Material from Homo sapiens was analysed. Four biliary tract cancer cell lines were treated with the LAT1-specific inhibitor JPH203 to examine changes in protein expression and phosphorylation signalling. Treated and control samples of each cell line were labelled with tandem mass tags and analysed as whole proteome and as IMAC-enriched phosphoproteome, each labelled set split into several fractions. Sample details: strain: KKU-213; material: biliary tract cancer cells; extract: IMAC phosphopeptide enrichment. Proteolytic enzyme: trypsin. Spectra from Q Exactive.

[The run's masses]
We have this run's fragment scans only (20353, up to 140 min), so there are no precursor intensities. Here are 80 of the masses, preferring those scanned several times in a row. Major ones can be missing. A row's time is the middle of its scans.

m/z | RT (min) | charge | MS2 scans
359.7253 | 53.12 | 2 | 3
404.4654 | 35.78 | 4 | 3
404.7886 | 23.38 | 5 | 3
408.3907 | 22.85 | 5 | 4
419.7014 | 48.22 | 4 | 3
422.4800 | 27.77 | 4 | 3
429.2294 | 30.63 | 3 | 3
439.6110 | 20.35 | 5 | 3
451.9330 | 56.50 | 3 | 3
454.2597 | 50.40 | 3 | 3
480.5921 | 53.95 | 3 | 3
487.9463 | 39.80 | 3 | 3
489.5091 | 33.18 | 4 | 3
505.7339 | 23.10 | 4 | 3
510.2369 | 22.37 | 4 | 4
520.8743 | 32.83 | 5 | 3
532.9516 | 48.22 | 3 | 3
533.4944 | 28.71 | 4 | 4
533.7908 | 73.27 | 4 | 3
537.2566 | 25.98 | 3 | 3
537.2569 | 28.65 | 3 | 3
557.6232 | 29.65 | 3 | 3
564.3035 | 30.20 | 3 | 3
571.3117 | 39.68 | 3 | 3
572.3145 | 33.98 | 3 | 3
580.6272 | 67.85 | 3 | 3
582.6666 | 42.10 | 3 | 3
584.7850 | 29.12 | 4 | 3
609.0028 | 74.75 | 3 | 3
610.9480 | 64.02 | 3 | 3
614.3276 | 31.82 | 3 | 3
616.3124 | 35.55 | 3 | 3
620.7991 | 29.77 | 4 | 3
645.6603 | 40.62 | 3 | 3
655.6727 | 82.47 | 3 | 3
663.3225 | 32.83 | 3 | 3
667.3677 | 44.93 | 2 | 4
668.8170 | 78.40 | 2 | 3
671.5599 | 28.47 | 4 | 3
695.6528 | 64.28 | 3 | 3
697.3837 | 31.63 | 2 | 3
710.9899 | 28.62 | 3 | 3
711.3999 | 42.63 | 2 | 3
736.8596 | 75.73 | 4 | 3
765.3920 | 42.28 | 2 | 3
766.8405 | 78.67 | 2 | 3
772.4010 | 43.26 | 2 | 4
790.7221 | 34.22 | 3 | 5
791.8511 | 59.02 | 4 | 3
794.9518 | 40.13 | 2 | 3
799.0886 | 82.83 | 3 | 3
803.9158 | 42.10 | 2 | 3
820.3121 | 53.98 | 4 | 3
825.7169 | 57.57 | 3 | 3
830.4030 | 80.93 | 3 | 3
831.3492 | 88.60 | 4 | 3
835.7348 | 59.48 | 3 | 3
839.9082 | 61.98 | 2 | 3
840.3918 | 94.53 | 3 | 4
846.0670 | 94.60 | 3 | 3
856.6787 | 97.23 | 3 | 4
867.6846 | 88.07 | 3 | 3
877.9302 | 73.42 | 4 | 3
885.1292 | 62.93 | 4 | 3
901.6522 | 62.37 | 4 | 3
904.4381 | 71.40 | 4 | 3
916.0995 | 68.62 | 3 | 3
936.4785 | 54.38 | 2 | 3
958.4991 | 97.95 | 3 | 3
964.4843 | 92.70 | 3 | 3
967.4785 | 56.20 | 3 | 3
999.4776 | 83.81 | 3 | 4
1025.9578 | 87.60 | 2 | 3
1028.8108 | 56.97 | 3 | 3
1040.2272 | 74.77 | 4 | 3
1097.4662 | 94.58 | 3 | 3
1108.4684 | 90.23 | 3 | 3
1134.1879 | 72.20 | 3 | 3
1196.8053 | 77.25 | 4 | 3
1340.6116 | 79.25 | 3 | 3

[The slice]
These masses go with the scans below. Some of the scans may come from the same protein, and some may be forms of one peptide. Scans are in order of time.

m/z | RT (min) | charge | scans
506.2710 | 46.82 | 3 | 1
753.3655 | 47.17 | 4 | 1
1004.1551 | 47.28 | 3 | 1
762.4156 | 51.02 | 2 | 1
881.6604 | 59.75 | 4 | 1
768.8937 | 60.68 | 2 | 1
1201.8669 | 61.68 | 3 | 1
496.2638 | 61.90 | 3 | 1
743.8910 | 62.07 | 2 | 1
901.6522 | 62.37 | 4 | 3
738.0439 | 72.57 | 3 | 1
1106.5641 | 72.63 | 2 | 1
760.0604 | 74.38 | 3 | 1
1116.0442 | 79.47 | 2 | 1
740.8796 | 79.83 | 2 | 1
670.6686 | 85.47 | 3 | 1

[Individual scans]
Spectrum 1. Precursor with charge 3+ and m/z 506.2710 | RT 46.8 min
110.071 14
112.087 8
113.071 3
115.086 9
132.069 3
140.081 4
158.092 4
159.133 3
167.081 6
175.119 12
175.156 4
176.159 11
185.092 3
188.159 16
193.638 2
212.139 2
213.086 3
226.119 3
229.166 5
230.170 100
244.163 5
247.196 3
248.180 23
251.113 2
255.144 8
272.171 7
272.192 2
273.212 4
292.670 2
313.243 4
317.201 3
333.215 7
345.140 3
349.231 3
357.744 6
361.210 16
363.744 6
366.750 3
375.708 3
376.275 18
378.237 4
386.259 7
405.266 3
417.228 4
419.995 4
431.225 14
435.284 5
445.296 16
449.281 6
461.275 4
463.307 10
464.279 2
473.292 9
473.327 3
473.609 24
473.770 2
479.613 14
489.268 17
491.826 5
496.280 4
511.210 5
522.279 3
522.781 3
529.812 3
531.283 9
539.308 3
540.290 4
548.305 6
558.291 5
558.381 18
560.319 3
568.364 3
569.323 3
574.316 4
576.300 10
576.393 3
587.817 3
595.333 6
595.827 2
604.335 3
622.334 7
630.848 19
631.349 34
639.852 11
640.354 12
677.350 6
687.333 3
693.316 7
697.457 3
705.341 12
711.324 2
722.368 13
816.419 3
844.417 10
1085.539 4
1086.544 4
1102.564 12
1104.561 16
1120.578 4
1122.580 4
Candidate: [+229.1629]-MQSERLS[+79.9663]K[+229.1629] (near certain, 98%)
From: B-cell receptor-associated protein 29 (BCAP29, Q9UHQ4)
What each peak is: tag ion (230.17) | precursor-H3PO4^3+ (473.61) | y3-H3PO4 (558.38) | y1 (376.28) | b2 (489.27) | y2-H3PO4 (445.30) | b1 (361.21) | b5^2+ (431.23) | b4 (705.34) | b3 (576.30) | b5-NH3 (844.42) | imm. R-NH3 (112.09) | a1 (333.22) | a3 (548.31) | y4-H3PO4^2+ (357.74) | a4 (677.35) | b3-H2O (558.29) | a2 (461.28) | internal-QSE (345.14) | b7-H3PO4^2+ 13C (522.78) | b7-H3PO4^2+ (522.28) | b4-H2O (687.33) | y7-H3PO4^2+ (529.81)

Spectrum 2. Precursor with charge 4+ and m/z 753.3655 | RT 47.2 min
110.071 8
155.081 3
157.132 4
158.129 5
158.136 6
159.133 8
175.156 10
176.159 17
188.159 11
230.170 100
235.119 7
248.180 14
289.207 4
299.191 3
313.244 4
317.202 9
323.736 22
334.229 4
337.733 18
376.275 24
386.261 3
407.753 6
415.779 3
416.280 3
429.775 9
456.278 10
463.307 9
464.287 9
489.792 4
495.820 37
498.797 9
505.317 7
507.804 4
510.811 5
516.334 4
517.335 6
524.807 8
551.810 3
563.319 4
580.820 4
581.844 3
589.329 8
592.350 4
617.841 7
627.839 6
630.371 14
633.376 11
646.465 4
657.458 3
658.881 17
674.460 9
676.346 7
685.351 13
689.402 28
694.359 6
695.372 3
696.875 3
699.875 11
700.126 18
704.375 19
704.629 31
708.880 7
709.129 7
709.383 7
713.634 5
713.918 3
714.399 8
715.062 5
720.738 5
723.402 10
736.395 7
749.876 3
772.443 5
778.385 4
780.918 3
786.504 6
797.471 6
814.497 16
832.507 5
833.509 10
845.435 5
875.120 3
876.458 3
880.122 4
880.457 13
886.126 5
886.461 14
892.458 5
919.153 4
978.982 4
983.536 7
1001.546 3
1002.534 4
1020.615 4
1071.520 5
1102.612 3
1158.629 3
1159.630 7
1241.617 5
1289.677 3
Candidate: [+229.1629]-SK[+229.1629]PSS[+79.9663]S[+79.9663]EEDEGPGDK[+229.1629]QEK[+229.1629] (very likely, 85%); else [+229.1629]-SK[+229.1629]PS[+79.9663]SS[+79.9663]EEDEGPGDK[+229.1629]QEK[+229.1629] (long shot, 10%)
From: DNA repair protein complementing XP-C cells (XPC, Q01831)
What each peak is (best match): tag ion (230.17) | y4^2+ (495.82) | y1 (376.28) | b2^2+ (337.73) | y8^2+ (658.88) | y7^2+ (630.37) | y3 (633.38) | y9^2+ (723.40) | b2 (674.46) | b1 (317.20) | b5-H3PO4^2+ (464.29) | b4^2+ (429.78) | y9-H2O^2+ (714.40) | y2 (505.32) | y11^2+ (845.44) | a1 (289.21) | a2 (646.47) | y10^2+ (780.92) | b3^2+ (386.26) | y6^2+ (581.84)

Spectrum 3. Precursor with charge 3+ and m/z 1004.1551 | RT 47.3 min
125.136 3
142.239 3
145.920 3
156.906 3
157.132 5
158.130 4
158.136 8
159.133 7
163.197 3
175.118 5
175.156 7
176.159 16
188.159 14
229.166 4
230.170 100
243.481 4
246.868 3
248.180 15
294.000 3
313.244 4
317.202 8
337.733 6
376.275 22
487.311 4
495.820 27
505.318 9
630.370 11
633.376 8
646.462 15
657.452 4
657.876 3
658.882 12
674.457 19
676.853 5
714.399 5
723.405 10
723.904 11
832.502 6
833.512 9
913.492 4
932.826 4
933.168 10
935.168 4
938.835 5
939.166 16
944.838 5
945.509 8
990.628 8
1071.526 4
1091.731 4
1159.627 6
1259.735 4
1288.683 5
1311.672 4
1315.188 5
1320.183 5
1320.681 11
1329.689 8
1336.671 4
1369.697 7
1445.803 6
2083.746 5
Candidate: [+229.1629]-SK[+229.1629]PS[+79.9663]SS[+79.9663]EEDEGPGDK[+229.1629]QEK[+229.1629] (long shot, 35%); else [+229.1629]-SK[+229.1629]PS[+79.9663]S[+79.9663]SEEDEGPGDK[+229.1629]QEK[+229.1629] (long shot, 35%); else [+229.1629]-SK[+229.1629]PSS[+79.9663]S[+79.9663]EEDEGPGDK[+229.1629]QEK[+229.1629] (long shot, 25%)
From: DNA repair protein complementing XP-C cells (XPC, Q01831)
What each peak is (best match): tag ion (230.17) | y4^2+ (495.82) | y1 (376.28) | b2 (674.46) | a2 (646.46) | y8^2+ (658.88) | y9^2+ 13C (723.90) | y7^2+ (630.37) | y9^2+ (723.41) | y2 (505.32) | b1 (317.20) | y4 (990.63) | y3 (633.38) | b2^2+ (337.73) | y9 (1445.80) | y9-H2O^2+ (714.40) | y2-H2O (487.31) | y7 (1259.74)

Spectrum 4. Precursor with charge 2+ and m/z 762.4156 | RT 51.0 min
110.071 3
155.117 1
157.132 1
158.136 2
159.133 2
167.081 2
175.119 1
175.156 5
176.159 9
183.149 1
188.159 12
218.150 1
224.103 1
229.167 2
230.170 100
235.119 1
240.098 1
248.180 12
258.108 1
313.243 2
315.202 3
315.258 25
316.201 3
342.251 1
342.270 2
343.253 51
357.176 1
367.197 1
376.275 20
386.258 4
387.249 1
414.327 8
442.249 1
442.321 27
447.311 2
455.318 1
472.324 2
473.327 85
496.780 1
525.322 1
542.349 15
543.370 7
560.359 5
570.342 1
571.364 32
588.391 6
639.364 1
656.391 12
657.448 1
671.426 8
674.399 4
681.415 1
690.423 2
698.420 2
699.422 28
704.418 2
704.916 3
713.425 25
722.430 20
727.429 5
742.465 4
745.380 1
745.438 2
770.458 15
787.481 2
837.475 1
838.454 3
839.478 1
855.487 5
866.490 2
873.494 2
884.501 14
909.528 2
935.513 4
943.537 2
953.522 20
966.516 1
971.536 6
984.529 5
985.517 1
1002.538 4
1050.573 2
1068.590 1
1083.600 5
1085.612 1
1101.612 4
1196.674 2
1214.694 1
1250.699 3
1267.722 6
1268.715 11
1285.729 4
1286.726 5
Candidate: [+229.1629]-LVEQANS[+79.9663]PK[+229.1629] (near certain, 99%)
From: Pre-mRNA-splicing factor SLU7 (SLU7, O95391)
What each peak is: tag ion (230.17) | y2 (473.33) | b1 (343.25) | b3 (571.36) | b4 (699.42) | b2 (442.32) | a1 (315.26) | precursor-H3PO4^2+ (713.43) | y1 (376.28) | b7-H3PO4 (953.52) | b5 (770.46) | y3-H3PO4 (542.35) | b6 (884.50) | y4-H3PO4 (656.39) | a4 (671.43) | a2 (414.33) | a3 (543.37) | y8-H3PO4 (1083.60) | y7-H3PO4 (984.53) | y6-H3PO4 (855.49) | y5-H3PO4 (727.43) | a5 (742.47) | b6-H2O (866.49) | b8-H3PO4 (1050.57) | internal-EQ-H2O (240.10) | internal-EQ (258.11) | b4-H2O (681.42) | internal-VEQ (357.18) | y2-H2O (455.32)

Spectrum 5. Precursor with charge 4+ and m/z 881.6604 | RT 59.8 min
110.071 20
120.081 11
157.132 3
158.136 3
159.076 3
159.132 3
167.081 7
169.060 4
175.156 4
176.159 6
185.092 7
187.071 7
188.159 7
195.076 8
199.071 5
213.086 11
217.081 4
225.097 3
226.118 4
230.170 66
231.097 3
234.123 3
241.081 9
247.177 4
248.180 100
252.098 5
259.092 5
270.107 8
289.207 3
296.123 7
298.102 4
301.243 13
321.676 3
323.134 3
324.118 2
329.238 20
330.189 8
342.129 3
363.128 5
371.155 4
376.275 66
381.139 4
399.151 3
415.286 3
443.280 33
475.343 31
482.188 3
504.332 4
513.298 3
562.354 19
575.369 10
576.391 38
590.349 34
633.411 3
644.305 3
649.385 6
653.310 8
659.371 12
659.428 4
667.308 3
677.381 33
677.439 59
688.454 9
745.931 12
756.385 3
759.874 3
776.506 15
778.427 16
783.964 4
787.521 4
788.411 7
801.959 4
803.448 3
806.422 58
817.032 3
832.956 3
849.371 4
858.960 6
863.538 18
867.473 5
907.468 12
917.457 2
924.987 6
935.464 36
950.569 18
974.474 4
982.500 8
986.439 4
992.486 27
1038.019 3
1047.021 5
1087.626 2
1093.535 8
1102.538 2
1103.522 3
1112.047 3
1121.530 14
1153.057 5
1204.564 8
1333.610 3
Candidate: [+229.1629]-VNFSEEGET[+79.9663]EEDDQDSSHSSVTTVK[+229.1629]AR with an M+2 precursor (long shot, 20%); else [+229.1629]-VNFSEEGETEEDDQDSSHS[+79.9663]SVTTVK[+229.1629]AR with an M+2 precursor (long shot, 15%); else [+229.1629]-VNFSEEGETEEDDQDSSHSS[+79.9663]VTTVK[+229.1629]AR with an M+2 precursor (long shot, 10%); else [+229.1629]-VNFSEEGETEEDDQDS[+79.9663]SHSSVTTVK[+229.1629]AR with an M+2 precursor (long shot, 10%)
From: Torsin-1A-interacting protein 1 (TOR1AIP1, Q5JTV8), if the peptide is right
What each peak is (best match): tag ion (230.17) | b5 (806.42) | b6 (935.46) | b3 (590.35) | b2 (443.28) | b4 (677.38) | b7 (992.49) | imm. H (110.07) | b1 (329.24) | a3 (562.35) | a5 (778.43) | b8 (1121.53) | a1 (301.24) | b4-H2O (659.37) | a6 (907.47) | imm. F (120.08) | a8 (1093.54) | b9-H3PO4 (1204.56) | b5-H2O (788.41) | a4 (649.39) | b7-H2O (974.47) | internal-TTVK[+229.1629] (659.43) | b10-H3PO4 (1333.61) | a2 (415.29) | b8-H2O (1103.52) | b6-H2O (917.46)

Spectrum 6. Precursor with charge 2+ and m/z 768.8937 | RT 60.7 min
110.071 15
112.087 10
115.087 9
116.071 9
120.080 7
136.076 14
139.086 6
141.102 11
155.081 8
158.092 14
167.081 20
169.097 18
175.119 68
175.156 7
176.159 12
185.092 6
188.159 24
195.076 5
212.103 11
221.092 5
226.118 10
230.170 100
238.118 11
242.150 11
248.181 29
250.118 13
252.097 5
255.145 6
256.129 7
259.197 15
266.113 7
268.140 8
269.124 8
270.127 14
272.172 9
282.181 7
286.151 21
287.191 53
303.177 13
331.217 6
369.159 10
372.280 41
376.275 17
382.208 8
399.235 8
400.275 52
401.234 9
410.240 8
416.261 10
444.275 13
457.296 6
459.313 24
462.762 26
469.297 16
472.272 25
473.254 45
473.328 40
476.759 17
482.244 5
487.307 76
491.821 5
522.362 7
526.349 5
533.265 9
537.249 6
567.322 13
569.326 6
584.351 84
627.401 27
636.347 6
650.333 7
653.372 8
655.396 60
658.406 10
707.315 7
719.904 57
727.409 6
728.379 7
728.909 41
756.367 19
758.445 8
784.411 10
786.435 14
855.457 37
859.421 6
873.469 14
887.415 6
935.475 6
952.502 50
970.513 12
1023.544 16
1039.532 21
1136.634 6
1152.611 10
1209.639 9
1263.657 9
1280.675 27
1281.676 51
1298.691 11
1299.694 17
Candidate: [+229.1629]-GLSPAMS[+79.9663]PALQR (very likely, 95%)
From: Splicing factor ESS-2 homolog (ESS2, Q96DF8)
What each peak is: tag ion (230.17) | b3 (487.31) | y1 (175.12) | b5 (655.40) | precursor-H3PO4^2+ (719.90) | b1 (287.19) | b2 (400.28) | b8-H3PO4 (952.50) | a2 (372.28) | b7-H3PO4 (855.46) | a5 (627.40) | a3 (459.31) | y2-NH3 (286.15) | y10-H3PO4 (1039.53) | internal-SP-H2O (167.08) | internal-PA (169.10) | y9-H3PO4^2+ (476.76) | b3-H2O (469.30) | b9-H3PO4 (1023.54) | a1 (259.20) | y1-NH3 (158.09) | b6 (786.44) | y2 (303.18) | y5-NH3 (567.32) | internal-SPA-H2O (238.12) | internal-PA-CO (141.10) | internal-LQ (242.15) | y11-H3PO4 (1152.61) | imm. R-NH3 (112.09) | y7-H3PO4 (784.41) | y3 (416.26) | internal-PALQ (410.24) | y6-H3PO4 (653.37) | a6 (758.45) | y3-NH3 (399.24) | internal-SPA (256.13) | internal-PAL (282.18) | internal-SP (185.09) | b10-H3PO4 (1136.63)

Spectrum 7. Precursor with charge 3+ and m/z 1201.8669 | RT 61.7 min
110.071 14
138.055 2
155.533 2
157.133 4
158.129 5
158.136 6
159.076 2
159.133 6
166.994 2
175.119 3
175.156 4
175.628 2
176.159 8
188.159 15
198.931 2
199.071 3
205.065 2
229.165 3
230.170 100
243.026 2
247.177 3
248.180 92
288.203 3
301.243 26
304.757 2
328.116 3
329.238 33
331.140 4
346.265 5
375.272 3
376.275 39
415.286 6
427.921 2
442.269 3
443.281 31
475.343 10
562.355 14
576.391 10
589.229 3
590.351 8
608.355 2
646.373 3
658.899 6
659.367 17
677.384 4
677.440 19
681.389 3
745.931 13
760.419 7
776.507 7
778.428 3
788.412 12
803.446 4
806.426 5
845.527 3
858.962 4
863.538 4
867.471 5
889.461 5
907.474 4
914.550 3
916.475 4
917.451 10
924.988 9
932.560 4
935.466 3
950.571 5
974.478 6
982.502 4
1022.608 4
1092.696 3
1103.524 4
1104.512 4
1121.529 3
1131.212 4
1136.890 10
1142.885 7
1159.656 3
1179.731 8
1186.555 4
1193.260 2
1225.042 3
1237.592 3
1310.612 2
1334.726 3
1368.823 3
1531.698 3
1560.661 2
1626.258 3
Candidate: [+229.1629]-VNFSEEGETEEDDQDSSHS[+79.9663]S[+79.9663]VTTVK[+229.1629]AR with an M+2 precursor (long shot, 10%); else [+229.1629]-VNFSEEGETEEDDQDS[+79.9663]SHS[+79.9663]SVTTVK[+229.1629]AR with an M+2 precursor (long shot, 5%); else [+229.1629]-VNFSEEGETEEDDQDS[+79.9663]SHSS[+79.9663]VTTVK[+229.1629]AR with an M+2 precursor (long shot, 5%); else [+229.1629]-VNFSEEGETEEDDQDSSHSS[+79.9663]VTT[+79.9663]VK[+229.1629]AR with an M+2 precursor (long shot, 5%)
From: Torsin-1A-interacting protein 1 (TOR1AIP1, Q5JTV8), if the peptide is right
What each peak is (best match): tag ion (230.17) | b1 (329.24) | b2 (443.28) | a1 (301.24) | b4-H2O (659.37) | a3 (562.36) | imm. H (110.07) | b5-H2O (788.41) | b6-H2O (917.45) | b3 (590.35) | a2 (415.29) | b7-H2O (974.48) | b5 (806.43) | b4 (677.38) | b8-H2O (1103.52) | a6 (907.47) | b8-NH3 (1104.51) | b6 (935.47) | y1 (175.12) | b8 (1121.53) | a5 (778.43)

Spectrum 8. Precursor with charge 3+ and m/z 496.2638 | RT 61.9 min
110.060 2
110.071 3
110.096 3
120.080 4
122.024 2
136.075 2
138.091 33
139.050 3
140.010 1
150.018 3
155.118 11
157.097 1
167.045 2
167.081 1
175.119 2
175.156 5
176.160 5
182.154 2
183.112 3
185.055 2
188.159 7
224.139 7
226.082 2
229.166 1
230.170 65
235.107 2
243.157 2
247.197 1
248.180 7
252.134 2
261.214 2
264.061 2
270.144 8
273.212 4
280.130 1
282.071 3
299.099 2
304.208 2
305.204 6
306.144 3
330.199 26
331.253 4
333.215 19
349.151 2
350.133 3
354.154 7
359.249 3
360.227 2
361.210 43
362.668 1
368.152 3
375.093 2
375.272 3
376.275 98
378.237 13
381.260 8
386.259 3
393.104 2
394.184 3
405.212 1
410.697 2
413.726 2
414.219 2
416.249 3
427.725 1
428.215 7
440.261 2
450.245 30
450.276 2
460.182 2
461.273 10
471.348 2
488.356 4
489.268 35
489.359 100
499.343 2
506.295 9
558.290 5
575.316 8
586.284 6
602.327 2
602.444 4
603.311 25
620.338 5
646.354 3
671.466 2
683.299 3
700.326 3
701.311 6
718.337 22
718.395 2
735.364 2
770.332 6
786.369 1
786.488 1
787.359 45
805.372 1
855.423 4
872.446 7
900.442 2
Candidate: [+229.1629]-MQNDS[+79.9663]ILK[+229.1629] (near certain, 99%)
From: Torsin-1A-interacting protein 1 (TOR1AIP1, Q5JTV8)
What each peak is: y2 (489.36) | y1 (376.28) | tag ion (230.17) | b5-H3PO4 (787.36) | b1 (361.21) | b2 (489.27) | b3 (603.31) | b4 (718.34) | a1 (333.22) | a2 (461.27) | a3 (575.32) | b4-NH3 (701.31) | b3-NH3 (586.28) | y3 (602.44) | y1-NH3 (359.25) | b4-H2O (700.33) | y4-H3PO4 (671.47) | y2-H2O (471.35) | b6-H3PO4 (900.44) | y5-H3PO4 (786.49)

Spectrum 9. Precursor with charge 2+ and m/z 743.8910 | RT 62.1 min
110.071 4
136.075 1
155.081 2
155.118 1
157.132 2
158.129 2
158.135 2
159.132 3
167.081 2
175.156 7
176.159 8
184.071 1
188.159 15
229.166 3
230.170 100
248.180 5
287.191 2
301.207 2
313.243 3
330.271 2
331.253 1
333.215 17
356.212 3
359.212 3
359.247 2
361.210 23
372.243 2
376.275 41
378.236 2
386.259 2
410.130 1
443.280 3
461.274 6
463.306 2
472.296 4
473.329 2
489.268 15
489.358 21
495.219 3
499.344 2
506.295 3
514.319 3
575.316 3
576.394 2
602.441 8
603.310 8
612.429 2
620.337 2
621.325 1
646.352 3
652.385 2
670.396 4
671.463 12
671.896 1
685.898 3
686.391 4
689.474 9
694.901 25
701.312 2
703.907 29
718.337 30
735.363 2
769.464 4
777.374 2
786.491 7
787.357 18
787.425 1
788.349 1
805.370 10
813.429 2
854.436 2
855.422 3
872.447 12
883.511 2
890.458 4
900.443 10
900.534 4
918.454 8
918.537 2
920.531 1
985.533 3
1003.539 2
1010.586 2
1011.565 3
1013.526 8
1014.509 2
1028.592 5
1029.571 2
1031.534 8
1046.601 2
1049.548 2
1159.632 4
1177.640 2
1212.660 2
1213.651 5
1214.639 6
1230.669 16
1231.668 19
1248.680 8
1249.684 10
The same neutral mass as scan 8, at another charge and at about the same time. Recurring here: scan 8's b1, b2, b3, b4, y1, y2 and y3.
Candidate: [+229.1629]-MQNDS[+79.9663]ILK[+229.1629] (near certain, 99%)
From: Torsin-1A-interacting protein 1 (TOR1AIP1, Q5JTV8)
What each peak is: tag ion (230.17) | y1 (376.28) | b4 (718.34) | precursor-H3PO4^2+ (694.90) | b1 (361.21) | y2 (489.36) | b5-H3PO4 (787.36) | a1 (333.22) | b2 (489.27) | y4-H3PO4 (671.46) | b6-H3PO4 (900.44) | b3 (603.31) | b7-H3PO4 (1013.53) | y3 (602.44) | y5-H3PO4 (786.49) | a2 (461.27) | y7-H3PO4 (1028.59) | y6-H3PO4 (900.53) | a3 (575.32) | y1-NH3 (359.25) | b4-NH3 (701.31)

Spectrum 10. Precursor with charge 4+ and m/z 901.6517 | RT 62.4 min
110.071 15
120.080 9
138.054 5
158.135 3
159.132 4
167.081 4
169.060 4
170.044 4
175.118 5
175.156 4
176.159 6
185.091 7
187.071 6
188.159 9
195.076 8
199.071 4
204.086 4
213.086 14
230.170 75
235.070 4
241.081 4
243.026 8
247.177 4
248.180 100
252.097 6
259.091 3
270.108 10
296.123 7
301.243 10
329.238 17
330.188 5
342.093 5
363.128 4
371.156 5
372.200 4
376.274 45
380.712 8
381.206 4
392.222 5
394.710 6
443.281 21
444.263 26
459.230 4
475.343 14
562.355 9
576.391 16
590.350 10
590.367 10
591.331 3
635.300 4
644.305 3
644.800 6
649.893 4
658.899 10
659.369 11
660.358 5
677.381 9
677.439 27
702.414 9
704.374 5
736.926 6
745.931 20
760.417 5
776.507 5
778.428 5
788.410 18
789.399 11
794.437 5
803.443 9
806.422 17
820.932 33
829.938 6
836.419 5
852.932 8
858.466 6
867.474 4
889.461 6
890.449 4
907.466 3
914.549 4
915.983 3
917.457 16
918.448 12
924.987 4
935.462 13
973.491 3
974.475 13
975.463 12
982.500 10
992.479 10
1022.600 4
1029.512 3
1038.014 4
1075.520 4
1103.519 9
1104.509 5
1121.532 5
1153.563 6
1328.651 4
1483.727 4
Candidate: [+229.1629]-VNFSEEGETEEDDQDS[+79.9663]SHS[+79.9663]SVTTVK[+229.1629]AR with an M+2 precursor (long shot, 5%); else [+229.1629]-VNFSEEGETEEDDQDSSHS[+79.9663]S[+79.9663]VTTVK[+229.1629]AR with an M+2 precursor (long shot, 5%); else [+229.1629]-VNFSEEGETEEDDQDS[+79.9663]S[+79.9663]HSSVTTVK[+229.1629]AR with an M+2 precursor (long shot, 5%); else [+229.1629]-VNFSEEGETEEDDQDS[+79.9663]SHSS[+79.9663]VTTVK[+229.1629]AR with an M+2 precursor (long shot, 5%)
From: Torsin-1A-interacting protein 1 (TOR1AIP1, Q5JTV8), if the peptide is right
What each peak is (best match): tag ion (230.17) | b2 (443.28) | b5-H2O (788.41) | b1 (329.24) | b5 (806.42) | b6-H2O (917.46) | imm. H (110.07) | b7-H2O (974.48) | b6 (935.46) | b7-NH3 (975.46) | b4-H2O (659.37) | b5-NH3 (789.40) | b3 (590.35) | a1 (301.24) | b7 (992.48) | b8-H2O (1103.52) | a3 (562.36) | imm. F (120.08) | b4 (677.38) | a5 (778.43) | b4-NH3 (660.36) | b8-NH3 (1104.51) | b8 (1121.53) | y1 (175.12) | a6 (907.47)

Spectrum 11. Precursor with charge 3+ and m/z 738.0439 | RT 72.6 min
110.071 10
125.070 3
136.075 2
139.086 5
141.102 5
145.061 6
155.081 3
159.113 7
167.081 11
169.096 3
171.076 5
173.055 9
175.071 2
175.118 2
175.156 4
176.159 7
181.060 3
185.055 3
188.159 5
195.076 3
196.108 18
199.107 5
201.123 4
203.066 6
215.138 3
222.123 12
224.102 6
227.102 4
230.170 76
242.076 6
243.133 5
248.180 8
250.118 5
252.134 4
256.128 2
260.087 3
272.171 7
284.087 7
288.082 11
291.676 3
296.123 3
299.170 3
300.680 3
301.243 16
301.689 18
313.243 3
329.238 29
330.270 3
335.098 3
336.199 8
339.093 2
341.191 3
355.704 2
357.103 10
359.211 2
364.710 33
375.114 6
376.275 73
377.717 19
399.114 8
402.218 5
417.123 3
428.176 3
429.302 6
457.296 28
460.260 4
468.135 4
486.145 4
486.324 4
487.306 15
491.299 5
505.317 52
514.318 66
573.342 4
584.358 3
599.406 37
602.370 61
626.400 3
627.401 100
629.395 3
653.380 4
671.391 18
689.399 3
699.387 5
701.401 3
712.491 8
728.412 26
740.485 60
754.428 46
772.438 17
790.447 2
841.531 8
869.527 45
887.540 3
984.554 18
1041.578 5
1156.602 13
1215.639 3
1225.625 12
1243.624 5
Candidate: [+229.1629]-VQGLLEN[+0.9840]GDS[+79.9663]VTSPEK[+229.1629] (very likely, 90%)
From: Lysine-specific demethylase 5C (KDM5C, P41229)
What each peak is: b4 (627.40) | tag ion (230.17) | y1 (376.28) | b3 (514.32) | y3 (602.37) | b5 (740.49) | y2 (505.32) | b6 (869.53) | a4 (599.41) | b1 (329.24) | b2 (457.30) | y3^2+ (301.69) | y4-H2O (671.39) | b7 (984.55) | y5-H2O (772.44) | a1 (301.24) | y2-H2O (487.31) | b9 (1156.60) | b10-H3PO4 (1225.63) | internal-N[+0.9840]GD (288.08) | internal-N[+0.9840]G (173.06) | a6 (841.53) | y4-H2O^2+ (336.20) | a5 (712.49) | a2 (429.30) | internal-N[+0.9840]G-CO (145.06) | internal-PE-CO (199.11) | internal-LE (243.13) | b8 (1041.58) | a3 (486.32) | internal-VT (201.12) | internal-PE (227.10) | internal-EN[+0.9840]GD (417.12) | y4 (689.40) | internal-LE-CO (215.14) | internal-QGL (299.17) | y3-H2O (584.36) | y5 (790.45)

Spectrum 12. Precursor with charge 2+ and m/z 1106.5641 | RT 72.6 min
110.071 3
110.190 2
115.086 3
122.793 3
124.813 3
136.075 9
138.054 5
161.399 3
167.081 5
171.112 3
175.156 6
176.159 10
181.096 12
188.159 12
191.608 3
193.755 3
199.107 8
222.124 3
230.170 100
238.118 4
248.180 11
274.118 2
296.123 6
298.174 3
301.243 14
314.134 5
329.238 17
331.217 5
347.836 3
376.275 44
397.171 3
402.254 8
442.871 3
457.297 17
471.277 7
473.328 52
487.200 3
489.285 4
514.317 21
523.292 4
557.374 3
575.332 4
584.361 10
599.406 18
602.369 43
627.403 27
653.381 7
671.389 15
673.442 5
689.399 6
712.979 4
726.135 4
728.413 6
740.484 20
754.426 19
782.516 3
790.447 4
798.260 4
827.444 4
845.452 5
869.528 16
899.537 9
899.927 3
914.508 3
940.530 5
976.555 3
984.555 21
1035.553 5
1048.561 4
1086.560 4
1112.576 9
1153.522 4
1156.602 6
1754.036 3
Same neutral mass as scan 11, in a different charge state and at about the same time. Recurring here: scan 11's b5, b6, b7, b9, y1, y3, y4 and y5.
Candidate: [+229.1629]-VQGLLEN[+0.9840]GDS[+79.9663]VTSPEK[+229.1629] (very likely, 90%)
From: Lysine-specific demethylase 5C (KDM5C, P41229)
What each peak is: tag ion (230.17) | y1 (376.28) | y3 (602.37) | b4 (627.40) | b3 (514.32) | b7 (984.56) | b5 (740.48) | a4 (599.41) | b2 (457.30) | b1 (329.24) | b6 (869.53) | y4-H2O (671.39) | a1 (301.24) | y3-H2O (584.36) | b9 (1156.60) | internal-SPE-H2O (296.12) | y4 (689.40) | internal-SPE (314.13) | y5 (790.45) | y8-H2O (1153.52)

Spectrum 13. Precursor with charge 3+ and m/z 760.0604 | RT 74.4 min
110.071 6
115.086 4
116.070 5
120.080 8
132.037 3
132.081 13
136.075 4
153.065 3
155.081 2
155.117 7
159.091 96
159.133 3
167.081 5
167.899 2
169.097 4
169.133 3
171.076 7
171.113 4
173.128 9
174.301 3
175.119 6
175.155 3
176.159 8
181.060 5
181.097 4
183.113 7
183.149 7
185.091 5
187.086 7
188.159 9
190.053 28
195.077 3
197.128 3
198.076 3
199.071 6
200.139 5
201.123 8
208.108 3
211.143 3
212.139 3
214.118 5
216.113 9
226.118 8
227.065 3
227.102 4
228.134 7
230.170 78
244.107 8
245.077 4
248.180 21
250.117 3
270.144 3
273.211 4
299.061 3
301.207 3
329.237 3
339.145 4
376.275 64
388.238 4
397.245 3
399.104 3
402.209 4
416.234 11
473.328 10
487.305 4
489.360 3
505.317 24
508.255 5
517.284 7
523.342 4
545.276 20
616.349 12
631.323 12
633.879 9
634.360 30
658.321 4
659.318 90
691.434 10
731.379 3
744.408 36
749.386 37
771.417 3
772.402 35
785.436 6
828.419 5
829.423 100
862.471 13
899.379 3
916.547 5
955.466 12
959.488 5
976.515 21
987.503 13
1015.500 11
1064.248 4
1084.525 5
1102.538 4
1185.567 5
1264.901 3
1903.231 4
Candidate: [+229.1629]-GEENIGWSTVNLDEEK[+229.1629] (near certain, 99%)
From: U4/U6.U5 tri-snRNP-associated protein 1 (SART1, O43290)
What each peak is: b6 (829.42) | imm. W (159.09) | b4 (659.32) | tag ion (230.17) | y1 (376.28) | y4 (749.39) | a5 (744.41) | b5 (772.40) | y3 (634.36) | y2 (505.32) | y6 (976.52) | b3 (545.28) | a7 (987.50) | y5 (862.47) | y3-H2O (616.35) | a4 (631.32) | b7 (1015.50) | b2 (416.23) | internal-GW-CO (216.11) | internal-TV-CO (173.13) | internal-GW (244.11) | internal-TV (201.12) | internal-TV-H2O (183.11) | a3 (517.28) | internal-NI (228.13) | y6-NH3 (959.49) | internal-NI-CO (200.14) | internal-VN (214.12) | b8-H2O (1084.53) | b9-H2O (1185.57) | b8 (1102.54) | a2 (388.24) | y2-H2O (487.31) | internal-IG (171.11) | internal-DE (245.08) | y4-H2O (731.38) | internal-DE-H2O (227.07)

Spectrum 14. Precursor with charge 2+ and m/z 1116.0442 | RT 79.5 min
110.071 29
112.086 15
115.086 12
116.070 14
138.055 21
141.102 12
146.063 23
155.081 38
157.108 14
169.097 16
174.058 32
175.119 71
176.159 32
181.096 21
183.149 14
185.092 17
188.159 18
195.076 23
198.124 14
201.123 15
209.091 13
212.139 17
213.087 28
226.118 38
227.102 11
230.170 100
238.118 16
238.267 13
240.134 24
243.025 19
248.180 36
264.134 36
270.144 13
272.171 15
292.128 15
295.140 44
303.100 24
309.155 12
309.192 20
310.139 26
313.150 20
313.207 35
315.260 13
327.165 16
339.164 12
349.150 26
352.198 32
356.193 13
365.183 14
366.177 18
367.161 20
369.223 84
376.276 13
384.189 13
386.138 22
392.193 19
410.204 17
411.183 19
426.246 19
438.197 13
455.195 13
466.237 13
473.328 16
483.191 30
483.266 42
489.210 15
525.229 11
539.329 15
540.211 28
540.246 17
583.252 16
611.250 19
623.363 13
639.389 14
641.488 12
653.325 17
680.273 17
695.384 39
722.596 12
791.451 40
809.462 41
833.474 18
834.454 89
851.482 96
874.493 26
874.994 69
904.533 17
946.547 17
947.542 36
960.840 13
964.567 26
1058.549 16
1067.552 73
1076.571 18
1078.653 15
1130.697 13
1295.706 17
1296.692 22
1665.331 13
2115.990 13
Candidate: [+42.0106]-MET[+79.9663]PGASASSLLLPAASRPPR (near certain, 98%)
From: Splicing factor ESS-2 homolog (ESS2, Q96DF8)
What each peak is: y8 (851.48) | y8-NH3 (834.45) | y3 (369.22) | y1 (175.12) | internal-PAASR (483.27) | internal-PGA (226.12) | y9-NH3 (947.54) | y3-NH3 (352.20) | b1 (174.06) | b4-H3PO4 (483.19) | b5-H3PO4 (540.21) | y9 (964.57) | y18^2+ (874.49) | b2 (303.10) | internal-PAA (240.13) | a1 (146.06) | b3-H3PO4 (386.14) | internal-PGAS (313.15) | b6-H3PO4 (611.25) | y8-H2O (833.47) | y9-H2O (946.55) | internal-PAAS (327.17) | imm. R-NH3 (112.09) | y10^2+ (539.33) | y2 (272.17) | y12^2+ (639.39) | y1-H2O (157.11) | internal-PGASA (384.19)

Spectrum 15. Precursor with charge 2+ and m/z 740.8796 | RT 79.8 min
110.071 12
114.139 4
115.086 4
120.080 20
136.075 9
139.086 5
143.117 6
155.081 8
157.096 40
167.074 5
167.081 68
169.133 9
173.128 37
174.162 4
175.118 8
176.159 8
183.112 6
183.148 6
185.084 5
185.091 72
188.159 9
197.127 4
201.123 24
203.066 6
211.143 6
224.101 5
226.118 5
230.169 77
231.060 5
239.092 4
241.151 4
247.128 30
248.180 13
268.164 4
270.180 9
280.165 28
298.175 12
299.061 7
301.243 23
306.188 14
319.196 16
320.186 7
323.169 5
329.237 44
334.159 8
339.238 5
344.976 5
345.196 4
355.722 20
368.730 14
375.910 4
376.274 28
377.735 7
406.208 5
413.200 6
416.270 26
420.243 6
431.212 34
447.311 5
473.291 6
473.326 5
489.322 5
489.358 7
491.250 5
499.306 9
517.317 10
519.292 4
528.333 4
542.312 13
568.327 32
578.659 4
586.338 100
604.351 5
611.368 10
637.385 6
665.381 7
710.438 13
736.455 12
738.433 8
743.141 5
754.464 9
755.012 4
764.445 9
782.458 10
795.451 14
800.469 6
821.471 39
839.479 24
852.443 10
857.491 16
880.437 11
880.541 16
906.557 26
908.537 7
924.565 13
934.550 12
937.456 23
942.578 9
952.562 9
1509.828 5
Candidate: [+229.1629]-VSTS[+79.9663]PVGLPSID (near certain, 99%)
From: Ankyrin repeat and KH domain-containing protein 1 (ANKHD1, Q8IWZ3)
What each peak is: b4-H3PO4 (586.34) | tag ion (230.17) | b1 (329.24) | y4 (431.21) | y2 (247.13) | internal-LPS-H2O (280.17) | b2 (416.27) | b7-H3PO4 (839.48) | b7 (937.46) | a1 (301.24) | internal-LPS (298.18) | b6 (880.44) | b6-H3PO4 (782.46) | a6 (852.44) | b3 (517.32) | internal-VGL (270.18) | b3-H2O (499.31) | b8-H3PO4 (952.56) | y3 (334.16) | y4-H2O (413.20) | a3 (489.32) | internal-GLP (268.16)

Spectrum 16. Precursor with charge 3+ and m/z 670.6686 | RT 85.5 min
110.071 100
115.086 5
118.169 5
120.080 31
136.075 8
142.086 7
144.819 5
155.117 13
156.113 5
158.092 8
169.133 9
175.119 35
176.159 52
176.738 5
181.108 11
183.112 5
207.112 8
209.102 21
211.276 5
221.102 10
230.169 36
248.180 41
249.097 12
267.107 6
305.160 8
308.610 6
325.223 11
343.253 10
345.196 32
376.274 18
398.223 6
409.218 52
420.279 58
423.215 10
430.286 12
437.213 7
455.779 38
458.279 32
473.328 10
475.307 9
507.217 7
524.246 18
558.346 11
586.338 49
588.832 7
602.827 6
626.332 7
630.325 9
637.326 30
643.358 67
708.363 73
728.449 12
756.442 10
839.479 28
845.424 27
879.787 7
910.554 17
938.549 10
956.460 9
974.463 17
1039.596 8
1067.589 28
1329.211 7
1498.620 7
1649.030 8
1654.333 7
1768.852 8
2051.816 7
Candidate: [+229.1629]-DLQGLT[+79.9663]VEHAIDSFR (near certain, 99%)
From: U4/U6.U5 tri-snRNP-associated protein 1 (SART1, O43290)
What each peak is: imm. H (110.07) | y6 (708.36) | b4 (643.36) | y3 (409.22) | b3 (586.34) | tag ion (230.17) | y1 (175.12) | b2 (458.28) | b1 (345.20) | imm. F (120.08) | y5 (637.33) | b6-H3PO4 (839.48) | b8-H3PO4 (1067.59) | y7 (845.42) | internal-HA (209.10) | y4 (524.25) | y8 (974.46) | a2 (430.29) | internal-EH-H2O (249.10) | a5 (728.45) | internal-HA-CO (181.11) | a3 (558.35) | b7-H3PO4 (938.55) | y7^2+ (423.22) | b5 (756.44) | y8-H2O (956.46) | y2-NH3 (305.16) | y1-NH3 (158.09) | b4-NH3 (626.33) | y4-NH3 (507.22) | internal-VEHA (437.21) | internal-EH (267.11) | b9-H3PO4^2+ (602.83)

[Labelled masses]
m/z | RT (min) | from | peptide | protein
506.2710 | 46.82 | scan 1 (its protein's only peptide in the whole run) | [+229.1629]-MQSERLS[+79.9663]K[+229.1629] | BCAP29 (rests on one peptide)
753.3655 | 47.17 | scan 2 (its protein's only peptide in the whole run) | [+229.1629]-SK[+229.1629]PSS[+79.9663]S[+79.9663]EEDEGPGDK[+229.1629]QEK[+229.1629] (site uncertain) | XPC (rests on one peptide)
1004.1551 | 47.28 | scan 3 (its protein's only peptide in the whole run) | [+229.1629]-SK[+229.1629]PS[+79.9663]SS[+79.9663]EEDEGPGDK[+229.1629]QEK[+229.1629] (site uncertain) | XPC (rests on one peptide)
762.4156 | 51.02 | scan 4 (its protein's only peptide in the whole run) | [+229.1629]-LVEQANS[+79.9663]PK[+229.1629] | SLU7 (rests on one peptide)
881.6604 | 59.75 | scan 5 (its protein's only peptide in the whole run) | [+229.1629]-VNFSEEGET[+79.9663]EEDDQDSSHSSVTTVK[+229.1629]AR with an M+2 precursor (only a guess) | TOR1AIP1, if the peptide is right (rests on one peptide)
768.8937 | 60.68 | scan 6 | [+229.1629]-GLSPAMS[+79.9663]PALQR | ESS2
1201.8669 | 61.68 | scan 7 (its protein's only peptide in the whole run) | [+229.1629]-VNFSEEGETEEDDQDSSHS[+79.9663]S[+79.9663]VTTVK[+229.1629]AR with an M+2 precursor (only a guess) | TOR1AIP1, if the peptide is right (rests on one peptide)
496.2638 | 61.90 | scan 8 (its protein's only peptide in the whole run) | [+229.1629]-MQNDS[+79.9663]ILK[+229.1629] | TOR1AIP1 (rests on one peptide)
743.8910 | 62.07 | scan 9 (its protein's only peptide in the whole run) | [+229.1629]-MQNDS[+79.9663]ILK[+229.1629] | TOR1AIP1 (rests on one peptide)
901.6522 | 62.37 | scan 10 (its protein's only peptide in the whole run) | [+229.1629]-VNFSEEGETEEDDQDS[+79.9663]SHS[+79.9663]SVTTVK[+229.1629]AR with an M+2 precursor (only a guess) | TOR1AIP1, if the peptide is right (rests on one peptide)
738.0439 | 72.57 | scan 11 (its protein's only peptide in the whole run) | [+229.1629]-VQGLLEN[+0.9840]GDS[+79.9663]VTSPEK[+229.1629] | KDM5C (rests on one peptide)
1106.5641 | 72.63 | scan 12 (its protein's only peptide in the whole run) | [+229.1629]-VQGLLEN[+0.9840]GDS[+79.9663]VTSPEK[+229.1629] | KDM5C (rests on one peptide)
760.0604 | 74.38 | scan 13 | [+229.1629]-GEENIGWSTVNLDEEK[+229.1629] | SART1
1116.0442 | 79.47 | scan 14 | [+42.0106]-MET[+79.9663]PGASASSLLLPAASRPPR | ESS2
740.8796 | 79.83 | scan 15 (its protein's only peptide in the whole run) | [+229.1629]-VSTS[+79.9663]PVGLPSID | ANKHD1 (rests on one peptide)
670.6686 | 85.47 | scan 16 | [+229.1629]-DLQGLT[+79.9663]VEHAIDSFR | SART1

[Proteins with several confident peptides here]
- Scans 6 and 14: 2 peptides of Splicing factor ESS-2 homolog (ESS2, Q96DF8). These scans cover residues 1-21 and 389-400 of its 476 residues.
- Scans 13 and 16: 2 peptides of U4/U6.U5 tri-snRNP-associated protein 1 (SART1, O43290). These scans cover residues 253-267 and 600-615 of its 800 residues.